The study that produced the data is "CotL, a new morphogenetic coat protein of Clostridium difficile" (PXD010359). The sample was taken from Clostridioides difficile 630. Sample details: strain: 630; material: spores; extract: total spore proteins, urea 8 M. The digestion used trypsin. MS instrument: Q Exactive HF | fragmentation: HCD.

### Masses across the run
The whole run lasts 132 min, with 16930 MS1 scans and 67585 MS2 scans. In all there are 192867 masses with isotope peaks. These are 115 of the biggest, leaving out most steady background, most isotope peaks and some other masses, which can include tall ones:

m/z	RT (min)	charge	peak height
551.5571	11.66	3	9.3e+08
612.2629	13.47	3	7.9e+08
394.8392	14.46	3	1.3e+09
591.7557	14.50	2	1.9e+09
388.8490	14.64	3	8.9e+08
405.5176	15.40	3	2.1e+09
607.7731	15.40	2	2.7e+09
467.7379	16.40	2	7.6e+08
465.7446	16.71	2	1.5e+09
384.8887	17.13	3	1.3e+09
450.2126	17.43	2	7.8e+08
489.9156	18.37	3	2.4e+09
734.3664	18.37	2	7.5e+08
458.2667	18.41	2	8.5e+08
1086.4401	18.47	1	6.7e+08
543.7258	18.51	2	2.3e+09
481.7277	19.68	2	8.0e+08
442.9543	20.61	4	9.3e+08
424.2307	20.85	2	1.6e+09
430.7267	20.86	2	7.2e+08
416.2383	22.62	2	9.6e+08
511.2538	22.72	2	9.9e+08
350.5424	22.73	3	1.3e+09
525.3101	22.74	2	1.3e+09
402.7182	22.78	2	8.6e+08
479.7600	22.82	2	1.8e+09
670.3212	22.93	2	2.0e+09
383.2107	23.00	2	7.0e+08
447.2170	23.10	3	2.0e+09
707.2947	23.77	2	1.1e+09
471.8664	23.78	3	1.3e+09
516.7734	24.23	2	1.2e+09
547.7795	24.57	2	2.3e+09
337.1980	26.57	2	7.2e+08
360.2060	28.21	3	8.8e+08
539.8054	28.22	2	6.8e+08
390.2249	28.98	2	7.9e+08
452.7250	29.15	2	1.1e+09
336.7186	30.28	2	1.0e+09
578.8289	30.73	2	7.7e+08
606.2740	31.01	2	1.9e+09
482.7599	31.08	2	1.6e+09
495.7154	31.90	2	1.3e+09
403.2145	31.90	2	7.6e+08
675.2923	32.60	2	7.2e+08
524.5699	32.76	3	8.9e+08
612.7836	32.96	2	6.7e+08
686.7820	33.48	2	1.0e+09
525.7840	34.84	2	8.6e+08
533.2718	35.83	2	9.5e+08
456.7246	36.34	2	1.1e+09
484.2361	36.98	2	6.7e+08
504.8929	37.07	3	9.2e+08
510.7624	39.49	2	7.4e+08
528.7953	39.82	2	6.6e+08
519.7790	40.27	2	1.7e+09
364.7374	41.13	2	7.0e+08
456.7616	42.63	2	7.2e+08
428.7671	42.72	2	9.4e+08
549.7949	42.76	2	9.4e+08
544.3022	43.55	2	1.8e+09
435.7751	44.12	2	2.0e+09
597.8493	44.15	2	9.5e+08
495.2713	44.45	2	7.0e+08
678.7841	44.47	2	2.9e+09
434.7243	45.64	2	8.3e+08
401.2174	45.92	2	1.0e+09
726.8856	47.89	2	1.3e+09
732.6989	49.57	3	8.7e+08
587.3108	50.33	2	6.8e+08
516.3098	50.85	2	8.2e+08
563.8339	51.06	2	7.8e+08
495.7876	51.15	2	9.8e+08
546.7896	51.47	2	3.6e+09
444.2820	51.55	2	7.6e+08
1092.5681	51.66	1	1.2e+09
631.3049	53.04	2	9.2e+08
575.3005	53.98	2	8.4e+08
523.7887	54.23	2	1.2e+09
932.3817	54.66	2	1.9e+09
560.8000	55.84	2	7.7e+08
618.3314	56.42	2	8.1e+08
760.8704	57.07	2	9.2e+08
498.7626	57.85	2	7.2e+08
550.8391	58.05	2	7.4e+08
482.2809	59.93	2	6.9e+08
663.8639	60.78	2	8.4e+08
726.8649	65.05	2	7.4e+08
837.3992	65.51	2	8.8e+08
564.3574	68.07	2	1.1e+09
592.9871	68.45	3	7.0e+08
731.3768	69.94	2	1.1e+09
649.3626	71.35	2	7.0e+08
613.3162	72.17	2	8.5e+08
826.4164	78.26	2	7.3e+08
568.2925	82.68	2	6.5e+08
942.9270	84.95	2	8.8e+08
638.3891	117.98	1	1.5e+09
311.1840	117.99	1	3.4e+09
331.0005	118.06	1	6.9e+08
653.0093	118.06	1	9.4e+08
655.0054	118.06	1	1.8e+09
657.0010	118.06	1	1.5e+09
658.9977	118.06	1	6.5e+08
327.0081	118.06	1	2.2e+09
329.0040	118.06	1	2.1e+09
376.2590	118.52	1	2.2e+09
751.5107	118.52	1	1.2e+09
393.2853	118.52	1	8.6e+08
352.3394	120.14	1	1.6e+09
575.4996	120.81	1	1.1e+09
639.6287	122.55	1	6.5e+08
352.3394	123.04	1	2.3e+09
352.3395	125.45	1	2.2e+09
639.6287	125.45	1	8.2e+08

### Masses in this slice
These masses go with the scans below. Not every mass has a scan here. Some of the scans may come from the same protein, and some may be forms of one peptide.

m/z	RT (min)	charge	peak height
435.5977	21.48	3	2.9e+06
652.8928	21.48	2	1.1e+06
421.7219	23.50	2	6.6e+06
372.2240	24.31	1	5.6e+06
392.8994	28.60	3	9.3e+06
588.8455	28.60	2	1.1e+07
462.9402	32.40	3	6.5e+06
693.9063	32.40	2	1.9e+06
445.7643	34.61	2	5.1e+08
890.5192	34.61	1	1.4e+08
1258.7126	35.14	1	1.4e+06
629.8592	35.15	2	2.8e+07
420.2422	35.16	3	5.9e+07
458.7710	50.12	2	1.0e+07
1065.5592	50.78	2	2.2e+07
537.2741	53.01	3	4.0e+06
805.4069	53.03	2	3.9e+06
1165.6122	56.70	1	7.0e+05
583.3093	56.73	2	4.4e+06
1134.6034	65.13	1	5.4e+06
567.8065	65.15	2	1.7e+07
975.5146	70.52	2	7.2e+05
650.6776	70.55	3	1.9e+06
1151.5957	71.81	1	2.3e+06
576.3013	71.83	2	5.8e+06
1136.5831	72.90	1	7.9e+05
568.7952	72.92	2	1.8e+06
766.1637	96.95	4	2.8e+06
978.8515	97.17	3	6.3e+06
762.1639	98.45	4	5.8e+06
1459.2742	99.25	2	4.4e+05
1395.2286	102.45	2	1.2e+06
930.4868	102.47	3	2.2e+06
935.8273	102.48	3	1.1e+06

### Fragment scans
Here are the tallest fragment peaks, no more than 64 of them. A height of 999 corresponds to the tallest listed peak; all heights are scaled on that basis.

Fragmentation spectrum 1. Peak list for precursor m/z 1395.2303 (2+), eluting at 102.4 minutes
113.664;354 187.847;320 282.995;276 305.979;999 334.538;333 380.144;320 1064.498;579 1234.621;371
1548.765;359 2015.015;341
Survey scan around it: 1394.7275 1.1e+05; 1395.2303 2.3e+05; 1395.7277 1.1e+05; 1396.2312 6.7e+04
Matched peaks: y10 = 1064.498, y12 +GL = 1234.621, y16 = 1548.765
Leading candidate: DLVSLTDANVIVSGGLGLGGPEGFEMLK isolated at M+1
Reliability: 0.60
From: Alpha-subunit of electron transfer flavoprotein (etfA1, Q188I8), if the peptide is right

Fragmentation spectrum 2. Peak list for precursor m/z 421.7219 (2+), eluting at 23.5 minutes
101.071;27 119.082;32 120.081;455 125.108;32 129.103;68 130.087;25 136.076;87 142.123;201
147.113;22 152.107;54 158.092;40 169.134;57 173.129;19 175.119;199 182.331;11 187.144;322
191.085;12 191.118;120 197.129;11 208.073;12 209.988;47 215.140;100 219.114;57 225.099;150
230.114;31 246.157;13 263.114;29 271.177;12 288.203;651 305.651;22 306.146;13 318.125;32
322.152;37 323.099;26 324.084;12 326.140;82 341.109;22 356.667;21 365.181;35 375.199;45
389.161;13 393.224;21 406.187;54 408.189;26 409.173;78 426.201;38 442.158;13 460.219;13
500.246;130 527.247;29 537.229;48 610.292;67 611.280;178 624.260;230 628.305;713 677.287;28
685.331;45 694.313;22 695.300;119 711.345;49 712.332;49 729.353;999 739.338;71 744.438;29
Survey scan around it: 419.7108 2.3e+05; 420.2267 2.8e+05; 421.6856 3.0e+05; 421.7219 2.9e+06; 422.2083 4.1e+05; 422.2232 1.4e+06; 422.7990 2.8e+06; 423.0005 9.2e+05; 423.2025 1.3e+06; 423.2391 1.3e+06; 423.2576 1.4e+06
Matched peaks: y1 +R = 175.119, y2 +I = 288.203, y4 +DD[-18.0106] = 500.246, y5 +Q = 628.305, y6 +T = 729.353, y6++ = 365.181, b2 +IT = 215.140, y1-NH3 = 158.092, y2-NH3 = 271.177, y5-H2O = 610.292, y5-NH3 = 611.280, y5-H2O++ = 305.651, y5-NH3++ = 306.146, y6-H2O = 711.345, y6-NH3 = 712.332, y6-NH3++ = 356.667, b2-H2O = 197.129, b5-H2O = 537.229, a2 = 187.144, TQ internal = 230.114, QDD[-18.0106] internal = 341.109, TQDD[-18.0106] internal = 442.158, imm Q = 101.071
Leading candidate: ITQDD[-18.0106]IR
Reliability: 0.45
Lower-ranked matches: ITQD[-18.0106]DIR (prob. 0.45)
Same sequence; the site is what is uncertain.
From: Alpha-subunit of electron transfer flavoprotein (etfA1, Q188I8)

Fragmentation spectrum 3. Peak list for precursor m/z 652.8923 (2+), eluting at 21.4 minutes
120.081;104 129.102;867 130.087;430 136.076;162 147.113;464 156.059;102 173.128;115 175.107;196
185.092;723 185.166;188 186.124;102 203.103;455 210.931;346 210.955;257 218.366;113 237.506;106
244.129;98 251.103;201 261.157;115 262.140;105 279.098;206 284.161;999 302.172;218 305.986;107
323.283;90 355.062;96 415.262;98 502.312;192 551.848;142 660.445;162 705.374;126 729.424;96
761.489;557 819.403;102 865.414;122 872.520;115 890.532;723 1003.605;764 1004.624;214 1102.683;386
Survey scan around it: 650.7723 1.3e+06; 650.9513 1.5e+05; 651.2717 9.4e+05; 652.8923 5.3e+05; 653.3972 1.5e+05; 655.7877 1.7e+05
Matched peaks: y1 +K = 147.113, y5 = 660.445, y6 +T = 761.489, y7 +E = 890.532, y8++ +L = 502.312, y9 +V = 1102.683, y9++ = 551.848, b2 +TT = 203.103, b3 +V = 302.172, y1-H2O = 129.102, y1-NH3 = 130.087, y7-H2O = 872.520, b2-H2O = 185.092, b3-H2O = 284.161, a2 = 175.107
Leading candidate: TTVLETVK[+57.0215]TKK
Reliability: 0.70
From: Alpha-subunit of electron transfer flavoprotein (etfA1, Q188I8), if the peptide is right

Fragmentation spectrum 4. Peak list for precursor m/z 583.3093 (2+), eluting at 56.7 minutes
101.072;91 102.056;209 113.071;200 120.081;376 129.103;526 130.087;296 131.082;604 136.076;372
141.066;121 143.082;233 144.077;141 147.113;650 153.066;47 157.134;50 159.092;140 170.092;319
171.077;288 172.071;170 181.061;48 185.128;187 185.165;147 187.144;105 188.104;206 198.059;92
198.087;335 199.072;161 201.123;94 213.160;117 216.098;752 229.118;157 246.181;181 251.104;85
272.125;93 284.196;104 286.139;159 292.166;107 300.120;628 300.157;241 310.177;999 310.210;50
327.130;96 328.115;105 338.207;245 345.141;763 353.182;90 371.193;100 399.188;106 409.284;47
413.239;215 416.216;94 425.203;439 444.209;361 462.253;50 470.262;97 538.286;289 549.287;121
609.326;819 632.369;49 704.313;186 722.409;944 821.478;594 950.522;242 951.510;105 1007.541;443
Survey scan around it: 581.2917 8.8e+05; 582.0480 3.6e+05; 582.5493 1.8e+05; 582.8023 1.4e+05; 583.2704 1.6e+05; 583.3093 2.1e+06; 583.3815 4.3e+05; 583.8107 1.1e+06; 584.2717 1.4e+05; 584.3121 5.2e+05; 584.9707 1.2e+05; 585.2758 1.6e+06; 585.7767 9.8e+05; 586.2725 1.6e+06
Matched peaks: y1 +K = 147.113, y2 +Y = 310.177, y3 +D = 425.203, y4 +L = 538.286, y5 +A = 609.326, y6 +I = 722.409, y7 +V = 821.478, y8 +E = 950.522, y9 +G = 1007.541, b2 +[+57.0215]-TG = 216.098, b3 +E = 345.141, b4 +V = 444.209, y1-H2O = 129.103, y1-NH3 = 130.087, y2-H2O = 292.166, b2-H2O = 198.087, b3-H2O = 327.130, a1 = 131.082, a2 = 188.104, a4 = 416.216, IA-CO internal = 157.134, IA internal = 185.128, VI-CO internal = 185.165, EV-CO internal = 201.123, VI internal = 213.160, EV internal = 229.118, VIA internal = 284.196, GEV internal = 286.139, ALD internal = 300.157, EVIA internal = 413.239, imm E = 102.056, imm Y = 136.076
Leading candidate: [+57.0215]-TGEVIALDYK
Reliability: 0.85
From: Alpha-subunit of electron transfer flavoprotein (etfA1, Q188I8)

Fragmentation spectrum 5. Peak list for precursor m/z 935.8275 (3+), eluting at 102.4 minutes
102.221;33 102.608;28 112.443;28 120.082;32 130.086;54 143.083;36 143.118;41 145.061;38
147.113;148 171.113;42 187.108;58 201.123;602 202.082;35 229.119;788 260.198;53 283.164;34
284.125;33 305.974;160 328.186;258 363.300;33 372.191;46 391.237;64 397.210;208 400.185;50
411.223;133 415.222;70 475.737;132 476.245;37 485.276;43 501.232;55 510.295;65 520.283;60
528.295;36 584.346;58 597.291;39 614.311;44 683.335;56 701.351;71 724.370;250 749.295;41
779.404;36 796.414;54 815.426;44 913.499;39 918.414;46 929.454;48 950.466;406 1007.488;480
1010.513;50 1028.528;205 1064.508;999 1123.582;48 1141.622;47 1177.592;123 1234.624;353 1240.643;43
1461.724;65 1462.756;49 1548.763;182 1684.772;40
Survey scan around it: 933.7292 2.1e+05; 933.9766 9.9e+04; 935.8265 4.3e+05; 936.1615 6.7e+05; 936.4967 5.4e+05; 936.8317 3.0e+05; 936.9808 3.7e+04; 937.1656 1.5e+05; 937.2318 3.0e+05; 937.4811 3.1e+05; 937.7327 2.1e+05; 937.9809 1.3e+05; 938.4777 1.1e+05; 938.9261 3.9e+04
Matched peaks: y1 +K = 147.113, y2 +L = 260.198, y3 +M = 391.237, y4 +E = 520.283, y6 +GF = 724.370, y11++ = 597.291, b2 +DL = 229.119, b3 +V = 328.186, b4 +S = 415.222, b5 +L = 528.295, b8 +TDA = 815.426, b9 +N = 929.454, b10 +V = 1028.528, b11 +I = 1141.622, y1-NH3 = 130.086, b4-H2O = 397.210, b5-H2O = 510.295, b10-H2O = 1010.513, b11-H2O = 1123.582, a2 = 201.123, GL-CO internal = 143.118, SG internal = 145.061, GL internal = 171.113, VS internal = 187.108, SGG internal = 202.082, DANV internal = 400.185, imm F = 120.082
Leading candidate: DLVSLTDANVIVSGGLGLGGP[+15.9949]EGFEMLK isolated at M+1
Reliability: 0.80
Lower-ranked matches: DLVSLTDANVIVSGGLGLGGPEGFEM[+15.9949]LK isolated at M+1 (prob. 0.05)
Same sequence; the site is what is uncertain.
From: Alpha-subunit of electron transfer flavoprotein (etfA1, Q188I8)

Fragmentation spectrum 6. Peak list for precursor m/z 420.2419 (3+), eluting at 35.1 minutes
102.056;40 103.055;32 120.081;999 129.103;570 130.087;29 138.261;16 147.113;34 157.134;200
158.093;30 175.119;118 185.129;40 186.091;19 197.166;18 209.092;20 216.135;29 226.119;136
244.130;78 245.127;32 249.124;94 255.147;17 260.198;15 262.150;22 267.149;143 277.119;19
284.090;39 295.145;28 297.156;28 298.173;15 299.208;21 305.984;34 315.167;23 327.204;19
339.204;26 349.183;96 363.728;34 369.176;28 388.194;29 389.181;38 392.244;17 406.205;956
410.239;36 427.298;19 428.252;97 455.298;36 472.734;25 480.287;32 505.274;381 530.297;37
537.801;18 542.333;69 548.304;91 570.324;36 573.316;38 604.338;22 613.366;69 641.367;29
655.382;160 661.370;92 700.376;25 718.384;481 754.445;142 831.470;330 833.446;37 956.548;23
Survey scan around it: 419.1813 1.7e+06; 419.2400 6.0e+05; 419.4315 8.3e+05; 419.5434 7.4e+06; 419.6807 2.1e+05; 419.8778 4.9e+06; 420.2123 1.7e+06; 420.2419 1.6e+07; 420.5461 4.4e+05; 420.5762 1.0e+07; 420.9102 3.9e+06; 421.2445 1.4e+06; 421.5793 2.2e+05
Matched peaks: y1 +R = 175.119, y2 +S = 262.150, y3 +S = 349.183, y4 +G = 406.205, y5 +V = 505.274, y6 +V = 604.338, y7 +G = 661.370, y8 +G = 718.384, y9 +L = 831.470, y10++ +K = 480.287, y11++ +D = 537.801, y12++ +A = 573.316, b2 +LA = 185.129, b4 +DK = 428.252, b7 +LGG = 655.382, b8 +V = 754.445, y1-NH3 = 158.093, y2-NH3 = 245.127, y4-H2O = 388.194, y4-NH3 = 389.181, y8-H2O = 700.376, b4-H2O = 410.239, a2 = 157.134, DK-CO internal = 216.135, DK internal = 244.130, KLG internal = 299.208, ADK internal = 315.167, LGGV internal = 327.204
Leading candidate: LADKLGGVVGSSR
Reliability: 0.99
From: Alpha-subunit of electron transfer flavoprotein (etfA1, Q188I8)

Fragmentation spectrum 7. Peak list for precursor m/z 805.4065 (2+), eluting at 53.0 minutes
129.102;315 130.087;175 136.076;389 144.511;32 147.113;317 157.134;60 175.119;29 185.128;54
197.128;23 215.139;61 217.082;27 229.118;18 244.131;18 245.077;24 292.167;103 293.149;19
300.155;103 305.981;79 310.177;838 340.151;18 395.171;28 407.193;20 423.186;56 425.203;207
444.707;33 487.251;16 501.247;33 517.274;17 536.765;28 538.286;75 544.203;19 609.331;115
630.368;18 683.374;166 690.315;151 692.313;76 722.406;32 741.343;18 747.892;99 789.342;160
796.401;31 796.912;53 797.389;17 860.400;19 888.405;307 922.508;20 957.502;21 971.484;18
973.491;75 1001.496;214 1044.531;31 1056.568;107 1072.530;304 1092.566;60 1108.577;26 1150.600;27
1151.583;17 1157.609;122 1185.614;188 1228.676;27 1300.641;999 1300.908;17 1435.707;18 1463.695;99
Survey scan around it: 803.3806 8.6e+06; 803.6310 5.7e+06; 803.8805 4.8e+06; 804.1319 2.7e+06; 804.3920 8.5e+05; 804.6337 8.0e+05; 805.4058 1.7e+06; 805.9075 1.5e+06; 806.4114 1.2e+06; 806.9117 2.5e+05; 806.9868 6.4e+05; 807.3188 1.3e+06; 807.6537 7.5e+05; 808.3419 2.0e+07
Relative to scan 4, this peptide measures about 444.19 Da heavier. The peaks in common include that scan's y1, y2, y3, y4, y5 and y6. Shifted by that mass: that scan's b3 to 789.342 (b7 here), b4 to 888.405 (b8 here).
Matched peaks: y1 +K = 147.113, y2 +Y = 310.177, y3 +D = 425.203, y4 +L = 538.286, y5 +A = 609.331, y6 +I = 722.406, y10 = 1108.577, y12++ +TR = 683.374, y13++ +E = 747.892, b2 +DE = 245.077, b7 = 789.342, b7++ = 395.171, b8 +V = 888.405, b8++ = 444.707, b9 +I = 1001.496, b9++ = 501.247, b10 +A = 1072.530, b10++ = 536.765, b11 +L = 1185.614, b12 +D = 1300.641, b13 +Y = 1463.695, y1-H2O = 129.102, y1-NH3 = 130.087, y2-H2O = 292.167, y2-NH3 = 293.149, y3-H2O = 407.193, a2 = 217.082, a9 = 973.491, a10 = 1044.531, a11 = 1157.609, a13 = 1435.707, p-H2O++ = 796.401, IA-CO internal = 157.134, IA internal = 185.128, EV internal = 229.118, ALD internal = 300.155, imm Y = 136.076
Leading candidate: DETRTGEVIALDYK
Reliability: 0.99
From: Alpha-subunit of electron transfer flavoprotein (etfA1, Q188I8)

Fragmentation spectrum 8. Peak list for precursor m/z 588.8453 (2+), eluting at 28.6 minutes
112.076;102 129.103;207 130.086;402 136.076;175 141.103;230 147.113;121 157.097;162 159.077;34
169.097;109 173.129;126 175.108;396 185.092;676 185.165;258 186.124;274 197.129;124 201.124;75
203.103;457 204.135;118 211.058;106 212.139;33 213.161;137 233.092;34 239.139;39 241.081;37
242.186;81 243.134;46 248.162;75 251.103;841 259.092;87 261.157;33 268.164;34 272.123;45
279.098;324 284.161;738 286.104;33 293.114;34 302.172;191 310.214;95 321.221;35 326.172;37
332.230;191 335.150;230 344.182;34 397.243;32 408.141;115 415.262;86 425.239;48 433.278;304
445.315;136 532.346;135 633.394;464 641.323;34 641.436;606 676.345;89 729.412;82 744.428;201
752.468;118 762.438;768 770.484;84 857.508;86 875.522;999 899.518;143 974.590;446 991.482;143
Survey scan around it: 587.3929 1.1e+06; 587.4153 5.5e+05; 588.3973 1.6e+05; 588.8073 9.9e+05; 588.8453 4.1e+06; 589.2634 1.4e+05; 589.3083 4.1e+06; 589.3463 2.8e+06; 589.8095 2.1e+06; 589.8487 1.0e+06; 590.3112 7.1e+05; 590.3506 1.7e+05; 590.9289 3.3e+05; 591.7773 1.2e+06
Matched peaks: y1 +K = 147.113, y2 +T = 248.162, y3 +K[+57.0215] = 433.278, y4 +V = 532.346, y5 +T = 633.394, y6 +E = 762.438, y7 +L = 875.522, y8 +V = 974.590, b2 +TT = 203.103, b3 +V = 302.172, y1-H2O = 129.103, y1-NH3 = 130.086, y7-H2O = 857.508, b2-H2O = 185.092, b3-H2O = 284.161, b4-H2O = 397.243, a2 = 175.108, TV-CO internal = 173.129, VL-CO internal = 185.165, TV internal = 201.124, VL internal = 213.161, LE internal = 243.134, LET-H2O internal = 326.172, LET internal = 344.182
Leading candidate: TTVLETVK[+57.0215]TK
Reliability: 0.90
From: Alpha-subunit of electron transfer flavoprotein (etfA1, Q188I8)

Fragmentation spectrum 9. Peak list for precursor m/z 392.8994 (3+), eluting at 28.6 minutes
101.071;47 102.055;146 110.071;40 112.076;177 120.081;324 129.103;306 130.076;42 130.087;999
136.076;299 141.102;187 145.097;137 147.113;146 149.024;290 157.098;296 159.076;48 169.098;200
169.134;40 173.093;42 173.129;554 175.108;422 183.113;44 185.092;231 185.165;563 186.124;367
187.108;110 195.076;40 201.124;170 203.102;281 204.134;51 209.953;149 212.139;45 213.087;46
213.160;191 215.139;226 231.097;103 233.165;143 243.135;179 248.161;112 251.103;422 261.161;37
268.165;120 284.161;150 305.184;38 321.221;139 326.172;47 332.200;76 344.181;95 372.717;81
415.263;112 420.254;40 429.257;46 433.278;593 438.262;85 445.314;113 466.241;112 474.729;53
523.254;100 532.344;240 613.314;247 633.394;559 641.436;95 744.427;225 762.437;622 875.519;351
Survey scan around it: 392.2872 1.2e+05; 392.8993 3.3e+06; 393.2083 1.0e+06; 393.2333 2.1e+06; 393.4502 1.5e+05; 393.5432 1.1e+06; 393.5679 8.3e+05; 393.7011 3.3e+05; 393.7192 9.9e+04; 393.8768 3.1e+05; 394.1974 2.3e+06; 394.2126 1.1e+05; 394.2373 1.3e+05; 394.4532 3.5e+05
Same neutral mass as scan 8, in a different charge state and at about the same time. The peaks in common include that scan's b2, y1, y2, y3, y4, y5, y6 and y7.
Matched peaks: y1 +K = 147.113, y2 +T = 248.161, y3 +K[+57.0215] = 433.278, y4 +V = 532.344, y5 +T = 633.394, y6 +E = 762.437, y7 +L = 875.519, y7++ = 438.262, b2 +TT = 203.102, y1-H2O = 129.103, y1-NH3 = 130.087, y6-H2O++ = 372.717, y7-H2O++ = 429.257, b2-H2O = 185.092, b3-H2O = 284.161, a2 = 175.108, TV-CO internal = 173.129, TV-H2O internal = 183.113, VL-CO internal = 185.165, TV internal = 201.124, ET-H2O internal = 213.087, VL internal = 213.160, LE-CO internal = 215.139, ET internal = 231.097, LE internal = 243.135, LET-H2O internal = 326.172, LET internal = 344.181, imm E = 102.055
Leading candidate: TTVLETVK[+57.0215]TK
Reliability: 0.70
From: Alpha-subunit of electron transfer flavoprotein (etfA1, Q188I8), if the peptide is right

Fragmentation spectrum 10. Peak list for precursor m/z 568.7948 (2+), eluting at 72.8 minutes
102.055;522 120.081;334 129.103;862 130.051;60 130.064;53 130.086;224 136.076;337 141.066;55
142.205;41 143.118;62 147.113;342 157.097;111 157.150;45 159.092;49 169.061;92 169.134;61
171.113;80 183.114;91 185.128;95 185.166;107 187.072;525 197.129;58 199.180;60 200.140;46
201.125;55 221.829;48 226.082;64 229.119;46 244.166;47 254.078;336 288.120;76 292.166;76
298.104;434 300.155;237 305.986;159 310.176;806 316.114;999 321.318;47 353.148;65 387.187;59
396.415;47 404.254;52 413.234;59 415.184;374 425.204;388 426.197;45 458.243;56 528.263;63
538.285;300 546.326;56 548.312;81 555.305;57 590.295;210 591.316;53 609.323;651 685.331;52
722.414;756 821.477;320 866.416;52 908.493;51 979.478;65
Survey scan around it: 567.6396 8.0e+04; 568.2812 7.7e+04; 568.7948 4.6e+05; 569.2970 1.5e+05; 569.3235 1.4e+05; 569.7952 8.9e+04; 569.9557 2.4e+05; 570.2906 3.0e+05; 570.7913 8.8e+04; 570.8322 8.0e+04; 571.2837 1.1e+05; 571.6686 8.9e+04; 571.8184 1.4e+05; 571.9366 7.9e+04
Relative to scan 4, this peptide measures about 29.03 Da lighter. The peaks in common include that scan's y1, y2, y3, y4, y5, y6 and y7. Moved by the same mass: scan 4's b2 to 187.072, b3 to 316.114, b4 to 415.184.
Matched peaks: y1 +K = 147.113, y2 +Y = 310.176, y3 +D = 425.204, y4 +L = 538.285, y5 +A = 609.323, y6 +I = 722.414, y7 +V = 821.477, b1 +[+27.9949]-T = 130.051, b2 +G = 187.072, b3 +E = 316.114, b4 +V = 415.184, b5 +I = 528.263, y1-H2O = 129.103, y1-NH3 = 130.086, y2-H2O = 292.166, y5-H2O = 591.316, b2-H2O = 169.061, b3-H2O = 298.104, a1 = 102.055, a3 = 288.120, a4 = 387.187, IA internal = 185.128, EV-CO internal = 201.125, EV internal = 229.119, ALD internal = 300.155, imm Y = 136.076
Leading candidate: [+27.9949]-TGEVIALDYK
Reliability: 0.90
From: Alpha-subunit of electron transfer flavoprotein (etfA1, Q188I8)

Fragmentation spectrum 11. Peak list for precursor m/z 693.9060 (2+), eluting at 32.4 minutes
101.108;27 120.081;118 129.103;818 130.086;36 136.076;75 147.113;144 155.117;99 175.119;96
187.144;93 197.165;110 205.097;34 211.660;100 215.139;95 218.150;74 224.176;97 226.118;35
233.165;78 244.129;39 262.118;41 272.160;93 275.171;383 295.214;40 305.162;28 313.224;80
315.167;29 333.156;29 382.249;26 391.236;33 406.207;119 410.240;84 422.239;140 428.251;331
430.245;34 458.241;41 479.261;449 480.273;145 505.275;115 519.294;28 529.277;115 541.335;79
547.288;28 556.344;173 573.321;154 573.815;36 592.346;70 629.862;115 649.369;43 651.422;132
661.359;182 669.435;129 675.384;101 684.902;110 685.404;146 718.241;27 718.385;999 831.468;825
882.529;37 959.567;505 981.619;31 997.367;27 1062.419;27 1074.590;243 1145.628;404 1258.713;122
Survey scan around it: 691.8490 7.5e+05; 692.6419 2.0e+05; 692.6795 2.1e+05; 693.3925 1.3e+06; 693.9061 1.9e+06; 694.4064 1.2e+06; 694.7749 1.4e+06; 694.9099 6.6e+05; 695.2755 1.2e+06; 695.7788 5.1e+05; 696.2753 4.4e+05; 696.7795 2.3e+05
Compared with scan 6, the neutral mass is about 128.09 Da heavier. The peaks in common include scan 6's y1, y4, y5, y7, y8, y9 and y12++. Moved by the same mass: scan 6's b2 to 313.224 (b3 here), b4 to 556.344 (b5 here), b8 to 882.529 (b9 here).
Matched peaks: y1 +R = 175.119, y4 +GSS = 406.207, y5 +V = 505.275, y7 +GV = 661.359, y8 +G = 718.385, y9 +L = 831.468, y10 +K = 959.567, y11 +D = 1074.590, y12 +A = 1145.628, y12++ = 573.321, y13 +L = 1258.713, y13++ = 629.862, b3 +KLA = 313.224, b4 +D = 428.251, b5 +K = 556.344, b6 +L = 669.435, b9 +GGV = 882.529, b10 +V = 981.619, b2-H2O = 224.176, b3-H2O = 295.214, b4-H2O = 410.240, b6-H2O = 651.422, a1 = 101.108, p-H2O++ = 684.902, p-NH3++ = 685.404, DK internal = 244.129, ADK internal = 315.167
Leading candidate: KLADKLGGVVGSSR
Reliability: 0.99
From: Alpha-subunit of electron transfer flavoprotein (etfA1, Q188I8)

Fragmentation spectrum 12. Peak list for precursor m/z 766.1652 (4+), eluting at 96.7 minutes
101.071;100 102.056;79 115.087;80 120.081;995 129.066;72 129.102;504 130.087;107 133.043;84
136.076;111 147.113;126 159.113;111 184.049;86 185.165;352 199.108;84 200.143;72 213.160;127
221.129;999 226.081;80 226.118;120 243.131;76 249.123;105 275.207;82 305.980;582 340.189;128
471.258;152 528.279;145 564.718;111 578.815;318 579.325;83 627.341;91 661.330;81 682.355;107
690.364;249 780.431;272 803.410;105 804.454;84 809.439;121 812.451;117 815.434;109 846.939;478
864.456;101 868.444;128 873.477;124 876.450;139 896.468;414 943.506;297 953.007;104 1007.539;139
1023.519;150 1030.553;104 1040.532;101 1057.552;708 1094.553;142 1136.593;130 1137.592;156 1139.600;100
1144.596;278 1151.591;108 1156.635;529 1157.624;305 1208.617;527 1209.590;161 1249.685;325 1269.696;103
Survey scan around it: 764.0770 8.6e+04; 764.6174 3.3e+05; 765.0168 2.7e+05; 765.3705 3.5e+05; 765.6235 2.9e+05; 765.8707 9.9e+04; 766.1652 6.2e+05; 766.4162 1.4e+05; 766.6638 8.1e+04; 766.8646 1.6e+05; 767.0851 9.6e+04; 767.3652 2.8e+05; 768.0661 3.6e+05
Matched peaks: y1 +K = 147.113, y2 +K = 275.207, y7 = 868.444, y9 +PE = 1094.553, y10 +G = 1151.591, y11 +G = 1208.617, y16++ = 803.410, y17++ +S = 846.939, y18++ +V = 896.468, y19++ +I = 953.007, b9 = 943.506, b10 +N = 1057.552, b11 +V = 1156.635, b11++ = 578.815, b12 +I = 1269.696, y1-H2O = 129.102, y1-NH3 = 130.087, y9-CH4SO = 1030.553, y11-CH4SO = 1144.596, b2-H2O = 226.118, b3-NH3 = 340.189, b10-NH3 = 1040.532, b11-NH3 = 1139.600, LV-CO internal = 185.165, LV internal = 213.160, imm E = 102.056, imm F = 120.081
Leading candidate: KDLVSLTDANVIVSGGLGLGGPEGFEM[+15.9949]LKK isolated at M+1
Reliability: 0.90
From: Alpha-subunit of electron transfer flavoprotein (etfA1, Q188I8)

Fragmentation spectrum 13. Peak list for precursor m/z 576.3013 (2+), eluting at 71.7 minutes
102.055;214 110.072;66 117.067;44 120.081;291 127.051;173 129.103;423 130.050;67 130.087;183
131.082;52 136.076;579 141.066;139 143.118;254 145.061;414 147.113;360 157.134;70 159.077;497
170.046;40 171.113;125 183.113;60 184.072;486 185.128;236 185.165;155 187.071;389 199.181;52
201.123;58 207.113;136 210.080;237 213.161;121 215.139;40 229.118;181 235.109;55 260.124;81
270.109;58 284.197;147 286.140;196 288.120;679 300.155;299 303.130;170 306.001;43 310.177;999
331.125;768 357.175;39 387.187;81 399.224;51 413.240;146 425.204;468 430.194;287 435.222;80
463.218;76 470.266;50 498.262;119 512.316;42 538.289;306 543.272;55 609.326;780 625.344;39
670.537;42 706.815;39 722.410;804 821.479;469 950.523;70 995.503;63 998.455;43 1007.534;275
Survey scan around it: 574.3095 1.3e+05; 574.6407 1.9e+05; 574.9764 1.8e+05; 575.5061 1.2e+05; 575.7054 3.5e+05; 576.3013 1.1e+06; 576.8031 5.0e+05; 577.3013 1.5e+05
Against scan 4, the neutral mass is about 14.02 Da lighter. Shared peaks include scan 4's y2, y3, y4, y5, y6, y7, y8 and y9. Shifted by that mass: that scan's b3 to 331.125, b4 to 430.194.
Matched peaks: y1 +K = 147.113, y2 +Y = 310.177, y3 +D = 425.204, y4 +L = 538.289, y5 +A = 609.326, y6 +I = 722.410, y7 +V = 821.479, y8 +E = 950.523, y9 +G = 1007.534, b1 +[+43.0058]-T = 145.061, b3 +GE = 331.125, b4 +V = 430.194, y1-H2O = 129.103, y1-NH3 = 130.087, b2-H2O = 184.072, a1 = 117.067, a3 = 303.130, IA-CO internal = 157.134, GE-CO internal = 159.077, IA internal = 185.128, VI-CO internal = 185.165, GE internal = 187.071, EV-CO internal = 201.123, VI internal = 213.161, EV internal = 229.118, VIA internal = 284.197, GEV internal = 286.140, ALD internal = 300.155, GEVI internal = 399.224, EVIA internal = 413.240, ALDY internal = 463.218, imm E = 102.055, imm Y = 136.076
Leading candidate: [+43.0058]-TGEVIALDYK
Reliability: 0.90
From: Alpha-subunit of electron transfer flavoprotein (etfA1, Q188I8)

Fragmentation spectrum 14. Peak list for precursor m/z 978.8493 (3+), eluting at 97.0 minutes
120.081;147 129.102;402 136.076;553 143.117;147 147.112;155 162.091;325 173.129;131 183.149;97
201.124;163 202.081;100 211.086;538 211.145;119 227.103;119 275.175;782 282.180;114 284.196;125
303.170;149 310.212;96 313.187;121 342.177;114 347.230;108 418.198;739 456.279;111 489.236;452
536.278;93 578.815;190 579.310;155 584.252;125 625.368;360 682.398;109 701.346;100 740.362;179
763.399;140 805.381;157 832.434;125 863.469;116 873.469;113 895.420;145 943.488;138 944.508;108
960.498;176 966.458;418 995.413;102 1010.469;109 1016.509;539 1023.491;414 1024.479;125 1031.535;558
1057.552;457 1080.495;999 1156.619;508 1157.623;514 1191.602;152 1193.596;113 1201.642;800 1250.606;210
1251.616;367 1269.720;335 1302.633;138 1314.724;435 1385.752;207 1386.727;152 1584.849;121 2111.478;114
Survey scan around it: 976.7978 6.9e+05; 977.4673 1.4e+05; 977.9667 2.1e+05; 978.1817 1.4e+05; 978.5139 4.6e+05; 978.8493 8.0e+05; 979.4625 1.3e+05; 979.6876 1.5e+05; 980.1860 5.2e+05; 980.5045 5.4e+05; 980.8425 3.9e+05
Matched peaks: y1 +K = 147.112, y4 +EM[+15.9949]L = 536.278, y5++ +F = 342.177, y6 +G = 740.362, y8 +PE = 966.458, y9 +G = 1023.491, y10 +G = 1080.495, y11 +L = 1193.596, y12 +G = 1250.606, y17++ = 832.434, b4 = 456.279, b10 = 1057.552, b11 +V = 1156.619, b11++ = 578.815, b12 +I = 1269.720, y1-H2O = 129.102, y10-CH4SO = 1016.509, b2-NH3 = 227.103, SGG internal = 202.081, LGL internal = 284.196, imm F = 120.081, b11 13C = 1157.623, y12 13C = 1251.616
Leading candidate: KDLVSLTDANVIVSGGLGLGGPEGFEM[+15.9949]LK isolated at M+2
Reliability: 0.90
From: Alpha-subunit of electron transfer flavoprotein (etfA1, Q188I8)

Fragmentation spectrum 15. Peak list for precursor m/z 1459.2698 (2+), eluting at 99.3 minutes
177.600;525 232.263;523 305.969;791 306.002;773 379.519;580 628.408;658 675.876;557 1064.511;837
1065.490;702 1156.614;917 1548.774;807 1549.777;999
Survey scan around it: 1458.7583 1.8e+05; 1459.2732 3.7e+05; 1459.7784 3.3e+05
Matched peaks: y10 = 1064.511, y16 = 1548.774, b11 = 1156.614, y16 13C = 1549.777
Leading candidate: KDLVSLTDANVIVSGGLGLGGPEGFEMLK isolated at M+1
Reliability: 0.60
From: Alpha-subunit of electron transfer flavoprotein (etfA1, Q188I8), if the peptide is right

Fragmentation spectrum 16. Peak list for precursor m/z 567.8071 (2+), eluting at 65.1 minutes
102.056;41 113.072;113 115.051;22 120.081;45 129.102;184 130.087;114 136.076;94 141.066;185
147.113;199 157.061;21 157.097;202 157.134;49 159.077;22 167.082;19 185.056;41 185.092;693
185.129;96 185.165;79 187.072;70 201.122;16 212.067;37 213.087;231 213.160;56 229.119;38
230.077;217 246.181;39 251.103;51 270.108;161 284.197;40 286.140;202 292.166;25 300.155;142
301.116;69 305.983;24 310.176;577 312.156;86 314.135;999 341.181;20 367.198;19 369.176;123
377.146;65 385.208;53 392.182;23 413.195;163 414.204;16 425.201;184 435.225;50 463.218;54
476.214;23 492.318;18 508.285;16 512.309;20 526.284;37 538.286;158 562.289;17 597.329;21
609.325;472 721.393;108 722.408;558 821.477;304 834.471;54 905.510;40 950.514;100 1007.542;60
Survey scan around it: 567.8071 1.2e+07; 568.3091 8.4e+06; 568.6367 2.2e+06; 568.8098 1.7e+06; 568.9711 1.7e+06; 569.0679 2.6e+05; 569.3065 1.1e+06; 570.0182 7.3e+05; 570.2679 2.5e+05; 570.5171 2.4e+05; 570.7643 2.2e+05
Compared with scan 4, the neutral mass is about 31.00 Da lighter. Shared peaks include that scan's y2, y3, y4, y5, y6, y7, y8 and y9. Shifted by that mass: scan 4's b2 to 185.092, b3 to 314.135.
Matched peaks: y1 +K = 147.113, y2 +Y = 310.176, y3 +D = 425.201, y4 +L = 538.286, y5 +A = 609.325, y6 +I = 722.408, y7 +V = 821.477, y8 +E = 950.514, y9 +G = 1007.542, b2 +[+26.0157]-TG = 185.092, b3 +E = 314.135, b5 +VI = 526.284, b6 +A = 597.329, y1-H2O = 129.102, y1-NH3 = 130.087, y2-H2O = 292.166, b2-H2O = 167.082, a2 = 157.097, a3 = 286.140, IA-CO internal = 157.134, GE-CO internal = 159.077, IA internal = 185.129, VI-CO internal = 185.165, GE internal = 187.072, EV-CO internal = 201.122, VI internal = 213.160, EV internal = 229.119, VIA internal = 284.197, ALD internal = 300.155, LDY internal = 392.182, ALDY internal = 463.218, imm E = 102.056, imm Y = 136.076
Leading candidate: [+26.0157]-TGEVIALDYK
Reliability: 0.90
From: Alpha-subunit of electron transfer flavoprotein (etfA1, Q188I8)

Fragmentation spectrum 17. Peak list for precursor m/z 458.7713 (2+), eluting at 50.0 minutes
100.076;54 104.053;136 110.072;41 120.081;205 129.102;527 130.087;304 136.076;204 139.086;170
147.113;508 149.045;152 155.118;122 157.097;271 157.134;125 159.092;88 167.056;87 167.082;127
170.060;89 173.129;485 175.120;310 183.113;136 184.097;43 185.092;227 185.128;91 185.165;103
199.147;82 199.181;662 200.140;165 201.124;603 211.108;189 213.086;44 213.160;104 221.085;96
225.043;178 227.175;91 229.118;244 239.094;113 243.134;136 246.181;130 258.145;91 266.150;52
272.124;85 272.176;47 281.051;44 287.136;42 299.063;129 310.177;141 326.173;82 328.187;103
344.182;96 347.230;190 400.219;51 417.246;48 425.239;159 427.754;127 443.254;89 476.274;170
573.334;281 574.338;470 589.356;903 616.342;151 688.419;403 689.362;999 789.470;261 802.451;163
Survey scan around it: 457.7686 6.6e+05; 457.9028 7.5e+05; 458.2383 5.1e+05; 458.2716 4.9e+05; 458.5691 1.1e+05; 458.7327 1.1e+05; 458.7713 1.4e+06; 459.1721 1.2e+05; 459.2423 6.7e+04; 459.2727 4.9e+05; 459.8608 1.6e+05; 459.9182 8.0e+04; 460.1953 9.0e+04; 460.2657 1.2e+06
Matched peaks: y1 +K = 147.113, y2 +V = 246.181, y3 +T = 347.230, y4 +E = 476.274, y5 +L = 589.356, y6 +V = 688.419, y7 +T = 789.470, b2 +[+26.0157]-TT = 229.118, b3 +V = 328.187, y1-H2O = 129.102, y1-NH3 = 130.087, b2-H2O = 211.108, b3-H2O = 310.177, a1 = 100.076, a2 = 201.124, LET-H2O internal = 326.173, LET internal = 344.182, TVLE internal = 443.254
Leading candidate: [+26.0157]-TTVLETVK
Reliability: 0.85
From: Alpha-subunit of electron transfer flavoprotein (etfA1, Q188I8)

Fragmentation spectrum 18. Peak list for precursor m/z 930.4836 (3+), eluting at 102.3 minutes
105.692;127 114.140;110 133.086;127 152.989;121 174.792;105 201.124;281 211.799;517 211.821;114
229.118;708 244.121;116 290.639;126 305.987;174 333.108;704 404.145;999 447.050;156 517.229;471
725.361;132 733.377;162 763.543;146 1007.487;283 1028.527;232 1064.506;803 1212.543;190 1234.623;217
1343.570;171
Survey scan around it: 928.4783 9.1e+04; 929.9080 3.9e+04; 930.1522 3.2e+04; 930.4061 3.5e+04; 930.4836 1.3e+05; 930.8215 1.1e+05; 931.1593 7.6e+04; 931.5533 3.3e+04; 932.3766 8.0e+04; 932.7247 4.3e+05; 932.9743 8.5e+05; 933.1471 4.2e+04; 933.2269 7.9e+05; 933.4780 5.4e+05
Matched peaks: y9 = 1007.487, y10 +G = 1064.506, y12 +GL = 1234.623, b2 +DL = 229.118, b10 = 1028.527, a2 = 201.124
Leading candidate: DLVSLTDANVIVSGGLGLGGPEGFEMLK isolated at M+1
Reliability: 0.60
From: Alpha-subunit of electron transfer flavoprotein (etfA1, Q188I8), if the peptide is right

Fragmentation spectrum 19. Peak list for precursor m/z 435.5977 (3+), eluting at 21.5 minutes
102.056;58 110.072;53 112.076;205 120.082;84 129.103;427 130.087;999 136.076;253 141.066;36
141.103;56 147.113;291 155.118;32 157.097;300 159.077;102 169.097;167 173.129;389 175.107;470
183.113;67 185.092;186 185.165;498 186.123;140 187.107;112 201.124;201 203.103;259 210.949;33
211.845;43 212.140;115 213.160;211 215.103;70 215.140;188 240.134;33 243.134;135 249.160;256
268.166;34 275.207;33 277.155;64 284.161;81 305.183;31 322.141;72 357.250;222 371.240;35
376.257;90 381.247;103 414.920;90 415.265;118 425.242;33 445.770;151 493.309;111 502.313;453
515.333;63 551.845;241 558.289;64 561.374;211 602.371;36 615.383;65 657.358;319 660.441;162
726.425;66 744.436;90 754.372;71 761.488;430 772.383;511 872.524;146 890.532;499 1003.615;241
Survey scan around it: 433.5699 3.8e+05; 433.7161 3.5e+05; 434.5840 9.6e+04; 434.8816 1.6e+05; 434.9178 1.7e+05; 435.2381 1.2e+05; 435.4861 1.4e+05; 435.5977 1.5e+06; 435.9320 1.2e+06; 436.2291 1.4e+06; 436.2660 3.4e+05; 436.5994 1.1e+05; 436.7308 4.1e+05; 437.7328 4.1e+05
Relative to scan 8, this peptide measures about 128.10 Da heavier. The peaks in common include scan 8's b2 and y1. Shifted by that mass: scan 8's y2 to 376.257 (y3 here), y3 to 561.374 (y4 here), y4 to 660.441 (y5 here), y5 to 761.488 (y6 here), y6 to 890.532 (y7 here).
Matched peaks: y1 +K = 147.113, y2 +K = 275.207, y3 +T = 376.257, y4 +K[+57.0215] = 561.374, y5 +V = 660.441, y6 +T = 761.488, y6++ = 381.247, y7 +E = 890.532, y7++ = 445.770, y8 +L = 1003.615, y8++ = 502.313, y9++ +V = 551.845, y10++ +T = 602.371, b2 +TT = 203.103, y1-H2O = 129.103, y1-NH3 = 130.087, y7-H2O = 872.524, y8-H2O++ = 493.309, b2-H2O = 185.092, b3-H2O = 284.161, a2 = 175.107, TV-CO internal = 173.129, TV-H2O internal = 183.113, VL-CO internal = 185.165, TV internal = 201.124, VL internal = 213.160, LE-CO internal = 215.140, LE internal = 243.134, K[+57.0215]TK internal = 415.265, imm E = 102.056
Leading candidate: TTVLETVK[+57.0215]TKK
Reliability: 0.90
From: Alpha-subunit of electron transfer flavoprotein (etfA1, Q188I8)

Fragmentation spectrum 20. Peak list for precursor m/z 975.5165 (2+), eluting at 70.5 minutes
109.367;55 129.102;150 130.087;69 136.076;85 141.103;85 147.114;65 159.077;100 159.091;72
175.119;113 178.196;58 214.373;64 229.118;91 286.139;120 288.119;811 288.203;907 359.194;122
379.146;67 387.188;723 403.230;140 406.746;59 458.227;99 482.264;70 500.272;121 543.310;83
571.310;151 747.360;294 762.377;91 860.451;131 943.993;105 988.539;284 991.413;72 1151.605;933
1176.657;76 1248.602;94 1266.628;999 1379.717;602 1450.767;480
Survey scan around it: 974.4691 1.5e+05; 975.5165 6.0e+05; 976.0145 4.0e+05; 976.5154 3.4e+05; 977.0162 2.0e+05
Matched peaks: y1 +R = 175.119, y2 +I = 288.203, y3 +D = 403.230, y6 +TQD = 747.360, y7 +I = 860.451, y8 +K = 988.539, y9 +Y = 1151.605, y10 +D = 1266.628, y11 +L = 1379.717, y12 +A = 1450.767, b2 +TG = 159.077, b3 +E = 288.119, b4 +V = 387.188, b5 +I = 500.272, b6 +A = 571.310, b5-H2O = 482.264, a4 = 359.194, a6 = 543.310, EV internal = 229.118, GEV internal = 286.139, ITQD internal = 458.227, imm Y = 136.076
Leading candidate: TGEVIALDYKITQDDIR
Reliability: 0.99
From: Alpha-subunit of electron transfer flavoprotein (etfA1, Q188I8)

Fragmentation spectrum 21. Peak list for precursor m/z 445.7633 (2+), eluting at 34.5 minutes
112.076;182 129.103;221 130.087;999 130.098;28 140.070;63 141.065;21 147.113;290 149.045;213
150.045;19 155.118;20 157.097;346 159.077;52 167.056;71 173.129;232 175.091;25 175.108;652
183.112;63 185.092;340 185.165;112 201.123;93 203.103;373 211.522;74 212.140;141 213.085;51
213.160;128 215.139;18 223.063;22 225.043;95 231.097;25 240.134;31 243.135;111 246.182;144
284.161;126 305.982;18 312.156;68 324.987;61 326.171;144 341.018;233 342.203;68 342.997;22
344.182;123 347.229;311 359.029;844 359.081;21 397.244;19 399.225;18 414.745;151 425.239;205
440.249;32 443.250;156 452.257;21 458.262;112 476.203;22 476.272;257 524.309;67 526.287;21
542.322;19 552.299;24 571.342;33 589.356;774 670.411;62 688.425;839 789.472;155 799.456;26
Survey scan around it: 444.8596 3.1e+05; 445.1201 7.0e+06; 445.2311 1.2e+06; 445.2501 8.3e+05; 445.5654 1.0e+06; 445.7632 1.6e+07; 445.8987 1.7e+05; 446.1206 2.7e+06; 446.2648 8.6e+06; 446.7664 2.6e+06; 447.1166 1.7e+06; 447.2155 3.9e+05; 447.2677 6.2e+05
Compared with scan 17, this peptide measures about 26.02 Da lighter. Shared peaks include scan 17's y1, y2, y3, y4, y5, y6 and y7. Shifted by that mass: that scan's b2 to 203.103.
Matched peaks: y1 +K = 147.113, y2 +V = 246.182, y3 +T = 347.229, y4 +E = 476.272, y5 +L = 589.356, y6 +V = 688.425, y7 +T = 789.472, b2 +TT = 203.103, y1-H2O = 129.103, y1-NH3 = 130.087, y4-H2O = 458.262, y5-H2O = 571.342, y6-H2O = 670.411, b2-H2O = 185.092, b3-H2O = 284.161, b4-H2O = 397.244, b5-H2O = 526.287, a2 = 175.108, TV-CO internal = 173.129, TV-H2O internal = 183.112, VL-CO internal = 185.165, TV internal = 201.123, ET-H2O internal = 213.085, VL internal = 213.160, LE-CO internal = 215.139, ET internal = 231.097, LE internal = 243.135, LET-H2O internal = 326.171, VLE internal = 342.203, LET internal = 344.182, TVLE internal = 443.250
Leading candidate: TTVLETVK
Reliability: 0.99
From: Alpha-subunit of electron transfer flavoprotein (etfA1, Q188I8)

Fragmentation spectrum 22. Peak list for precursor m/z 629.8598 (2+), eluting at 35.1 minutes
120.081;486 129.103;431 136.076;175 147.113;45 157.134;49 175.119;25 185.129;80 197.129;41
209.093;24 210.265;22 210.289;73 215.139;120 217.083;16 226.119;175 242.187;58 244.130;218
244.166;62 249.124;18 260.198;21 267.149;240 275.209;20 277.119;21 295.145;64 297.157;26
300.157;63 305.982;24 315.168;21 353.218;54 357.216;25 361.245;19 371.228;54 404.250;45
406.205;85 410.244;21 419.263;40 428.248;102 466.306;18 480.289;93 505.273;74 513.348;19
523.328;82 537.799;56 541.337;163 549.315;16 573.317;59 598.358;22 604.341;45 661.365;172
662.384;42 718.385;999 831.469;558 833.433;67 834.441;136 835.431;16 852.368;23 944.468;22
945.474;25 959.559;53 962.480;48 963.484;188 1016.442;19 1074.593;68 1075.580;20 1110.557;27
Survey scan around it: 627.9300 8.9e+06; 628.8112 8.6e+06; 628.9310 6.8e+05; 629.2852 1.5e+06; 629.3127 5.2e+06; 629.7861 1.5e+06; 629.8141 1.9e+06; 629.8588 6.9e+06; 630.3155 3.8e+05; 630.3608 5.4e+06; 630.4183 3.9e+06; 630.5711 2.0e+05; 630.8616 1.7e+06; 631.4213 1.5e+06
Same neutral mass as scan 6, in a different charge state and at about the same time. Shared peaks include that scan's y5, y6, y7, y8, y9, y10++, y11++ and y12++.
Matched peaks: y1 +R = 175.119, y4 +GSS = 406.205, y5 +V = 505.273, y6 +V = 604.341, y7 +G = 661.365, y8 +G = 718.385, y9 +L = 831.469, y10 +K = 959.559, y10++ = 480.289, y11 +D = 1074.593, y11++ = 537.799, y12++ +A = 573.317, b2 +LA = 185.129, b3 +D = 300.157, b4 +K = 428.248, b5 +L = 541.337, b6 +G = 598.358, b4-H2O = 410.244, b5-H2O = 523.328, a2 = 157.134, KL internal = 242.187, DK internal = 244.130, ADK internal = 315.168, DKL internal = 357.216
Leading candidate: LADKLGGVVGSSR
Reliability: 0.99
From: Alpha-subunit of electron transfer flavoprotein (etfA1, Q188I8)

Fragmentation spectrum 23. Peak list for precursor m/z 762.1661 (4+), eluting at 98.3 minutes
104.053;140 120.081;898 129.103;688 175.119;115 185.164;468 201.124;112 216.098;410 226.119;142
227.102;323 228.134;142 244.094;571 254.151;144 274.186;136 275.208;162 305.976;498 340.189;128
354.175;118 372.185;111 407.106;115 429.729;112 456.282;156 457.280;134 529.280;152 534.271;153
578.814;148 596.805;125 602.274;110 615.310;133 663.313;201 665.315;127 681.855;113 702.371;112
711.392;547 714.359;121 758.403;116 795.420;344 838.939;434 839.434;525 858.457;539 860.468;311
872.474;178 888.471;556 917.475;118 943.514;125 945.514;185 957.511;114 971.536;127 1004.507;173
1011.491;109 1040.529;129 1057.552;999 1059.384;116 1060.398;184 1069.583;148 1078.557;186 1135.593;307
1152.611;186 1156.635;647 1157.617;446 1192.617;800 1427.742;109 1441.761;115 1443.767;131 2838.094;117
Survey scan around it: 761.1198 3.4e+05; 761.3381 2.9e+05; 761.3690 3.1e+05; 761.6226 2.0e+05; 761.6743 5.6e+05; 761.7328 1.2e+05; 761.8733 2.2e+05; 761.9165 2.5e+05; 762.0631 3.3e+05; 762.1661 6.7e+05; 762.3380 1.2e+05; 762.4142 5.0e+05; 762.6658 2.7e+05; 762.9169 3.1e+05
Matched peaks: y2 +KK = 275.208, y9 = 1078.557, y10 +G = 1135.593, y11 +G = 1192.617, y11++ = 596.805, y13++ +GL = 681.855, y16++ +GGL = 795.420, y17++ +S = 838.939, y18++ +V = 888.471, b4 = 456.282, b8 = 872.474, b9 +A = 943.514, b10 +N = 1057.552, b10++ = 529.280, b11++ +V = 578.814, y1-H2O = 129.103, y15-NH3++ = 758.403, b2-H2O = 226.119, b2-NH3 = 227.102, b3-NH3 = 340.189, b10-NH3 = 1040.529, SL internal = 201.124, GGL internal = 228.134, imm M = 104.053, imm F = 120.081, y17++ 13C = 839.434
Leading candidate: KDLVSLTDANVIVSGGLGLGGPEGFEMLKK isolated at M+1
Reliability: 0.90
From: Alpha-subunit of electron transfer flavoprotein (etfA1, Q188I8)

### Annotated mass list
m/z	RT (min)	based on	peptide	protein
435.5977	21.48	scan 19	TTVLETVK[+57.0215]TKK	etfA1
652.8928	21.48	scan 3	TTVLETVK[+57.0215]TKK (uncertain)	etfA1, if the peptide is right
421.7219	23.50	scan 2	ITQDD[-18.0106]IR (site uncertain)	etfA1
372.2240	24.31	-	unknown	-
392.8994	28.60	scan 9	TTVLETVK[+57.0215]TK (uncertain)	etfA1, if the peptide is right
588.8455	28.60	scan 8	TTVLETVK[+57.0215]TK	etfA1
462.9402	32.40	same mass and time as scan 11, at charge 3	KLADKLGGVVGSSR	etfA1
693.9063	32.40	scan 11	KLADKLGGVVGSSR	etfA1
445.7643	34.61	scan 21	TTVLETVK	etfA1
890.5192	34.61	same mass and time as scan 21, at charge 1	TTVLETVK	etfA1
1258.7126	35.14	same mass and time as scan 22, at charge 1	LADKLGGVVGSSR	etfA1
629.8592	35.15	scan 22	LADKLGGVVGSSR	etfA1
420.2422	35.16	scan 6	LADKLGGVVGSSR	etfA1
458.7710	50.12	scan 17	[+26.0157]-TTVLETVK	etfA1
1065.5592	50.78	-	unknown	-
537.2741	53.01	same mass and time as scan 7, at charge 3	DETRTGEVIALDYK	etfA1
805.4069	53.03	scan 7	DETRTGEVIALDYK	etfA1
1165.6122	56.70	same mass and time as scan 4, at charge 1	[+57.0215]-TGEVIALDYK	etfA1
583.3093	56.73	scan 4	[+57.0215]-TGEVIALDYK	etfA1
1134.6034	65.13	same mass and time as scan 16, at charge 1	[+26.0157]-TGEVIALDYK	etfA1
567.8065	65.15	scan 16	[+26.0157]-TGEVIALDYK	etfA1
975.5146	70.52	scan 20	TGEVIALDYKITQDDIR	etfA1
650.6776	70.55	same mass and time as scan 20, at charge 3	TGEVIALDYKITQDDIR	etfA1
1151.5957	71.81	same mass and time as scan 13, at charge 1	[+43.0058]-TGEVIALDYK	etfA1
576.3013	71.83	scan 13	[+43.0058]-TGEVIALDYK	etfA1
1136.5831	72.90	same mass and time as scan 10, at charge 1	[+27.9949]-TGEVIALDYK	etfA1
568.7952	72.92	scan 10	[+27.9949]-TGEVIALDYK	etfA1
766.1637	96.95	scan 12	KDLVSLTDANVIVSGGLGLGGPEGFEM[+15.9949]LKK isolated at M+1	etfA1
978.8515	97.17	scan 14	KDLVSLTDANVIVSGGLGLGGPEGFEM[+15.9949]LK isolated at M+2	etfA1
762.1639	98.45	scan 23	KDLVSLTDANVIVSGGLGLGGPEGFEMLKK isolated at M+1	etfA1
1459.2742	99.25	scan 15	KDLVSLTDANVIVSGGLGLGGPEGFEMLK isolated at M+1 (uncertain)	etfA1, if the peptide is right
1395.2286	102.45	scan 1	DLVSLTDANVIVSGGLGLGGPEGFEMLK isolated at M+1 (uncertain)	etfA1, if the peptide is right
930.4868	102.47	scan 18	DLVSLTDANVIVSGGLGLGGPEGFEMLK isolated at M+1 (uncertain)	etfA1, if the peptide is right
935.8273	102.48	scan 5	DLVSLTDANVIVSGGLGLGGP[+15.9949]EGFEMLK isolated at M+1 (site uncertain)	etfA1

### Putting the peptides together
- Scans 2, 4, 5, 6, 7, 8, 10, 11, 12, 13, 14, 16, 17, 19, 20, 21, 22 and 23: 12 peptides of Alpha-subunit of electron transfer flavoprotein (etfA1, Q188I8). These scans cover residues 179-252 of its 345 residues. Scans 1, 3, 9, 15 and 18 may belong here too.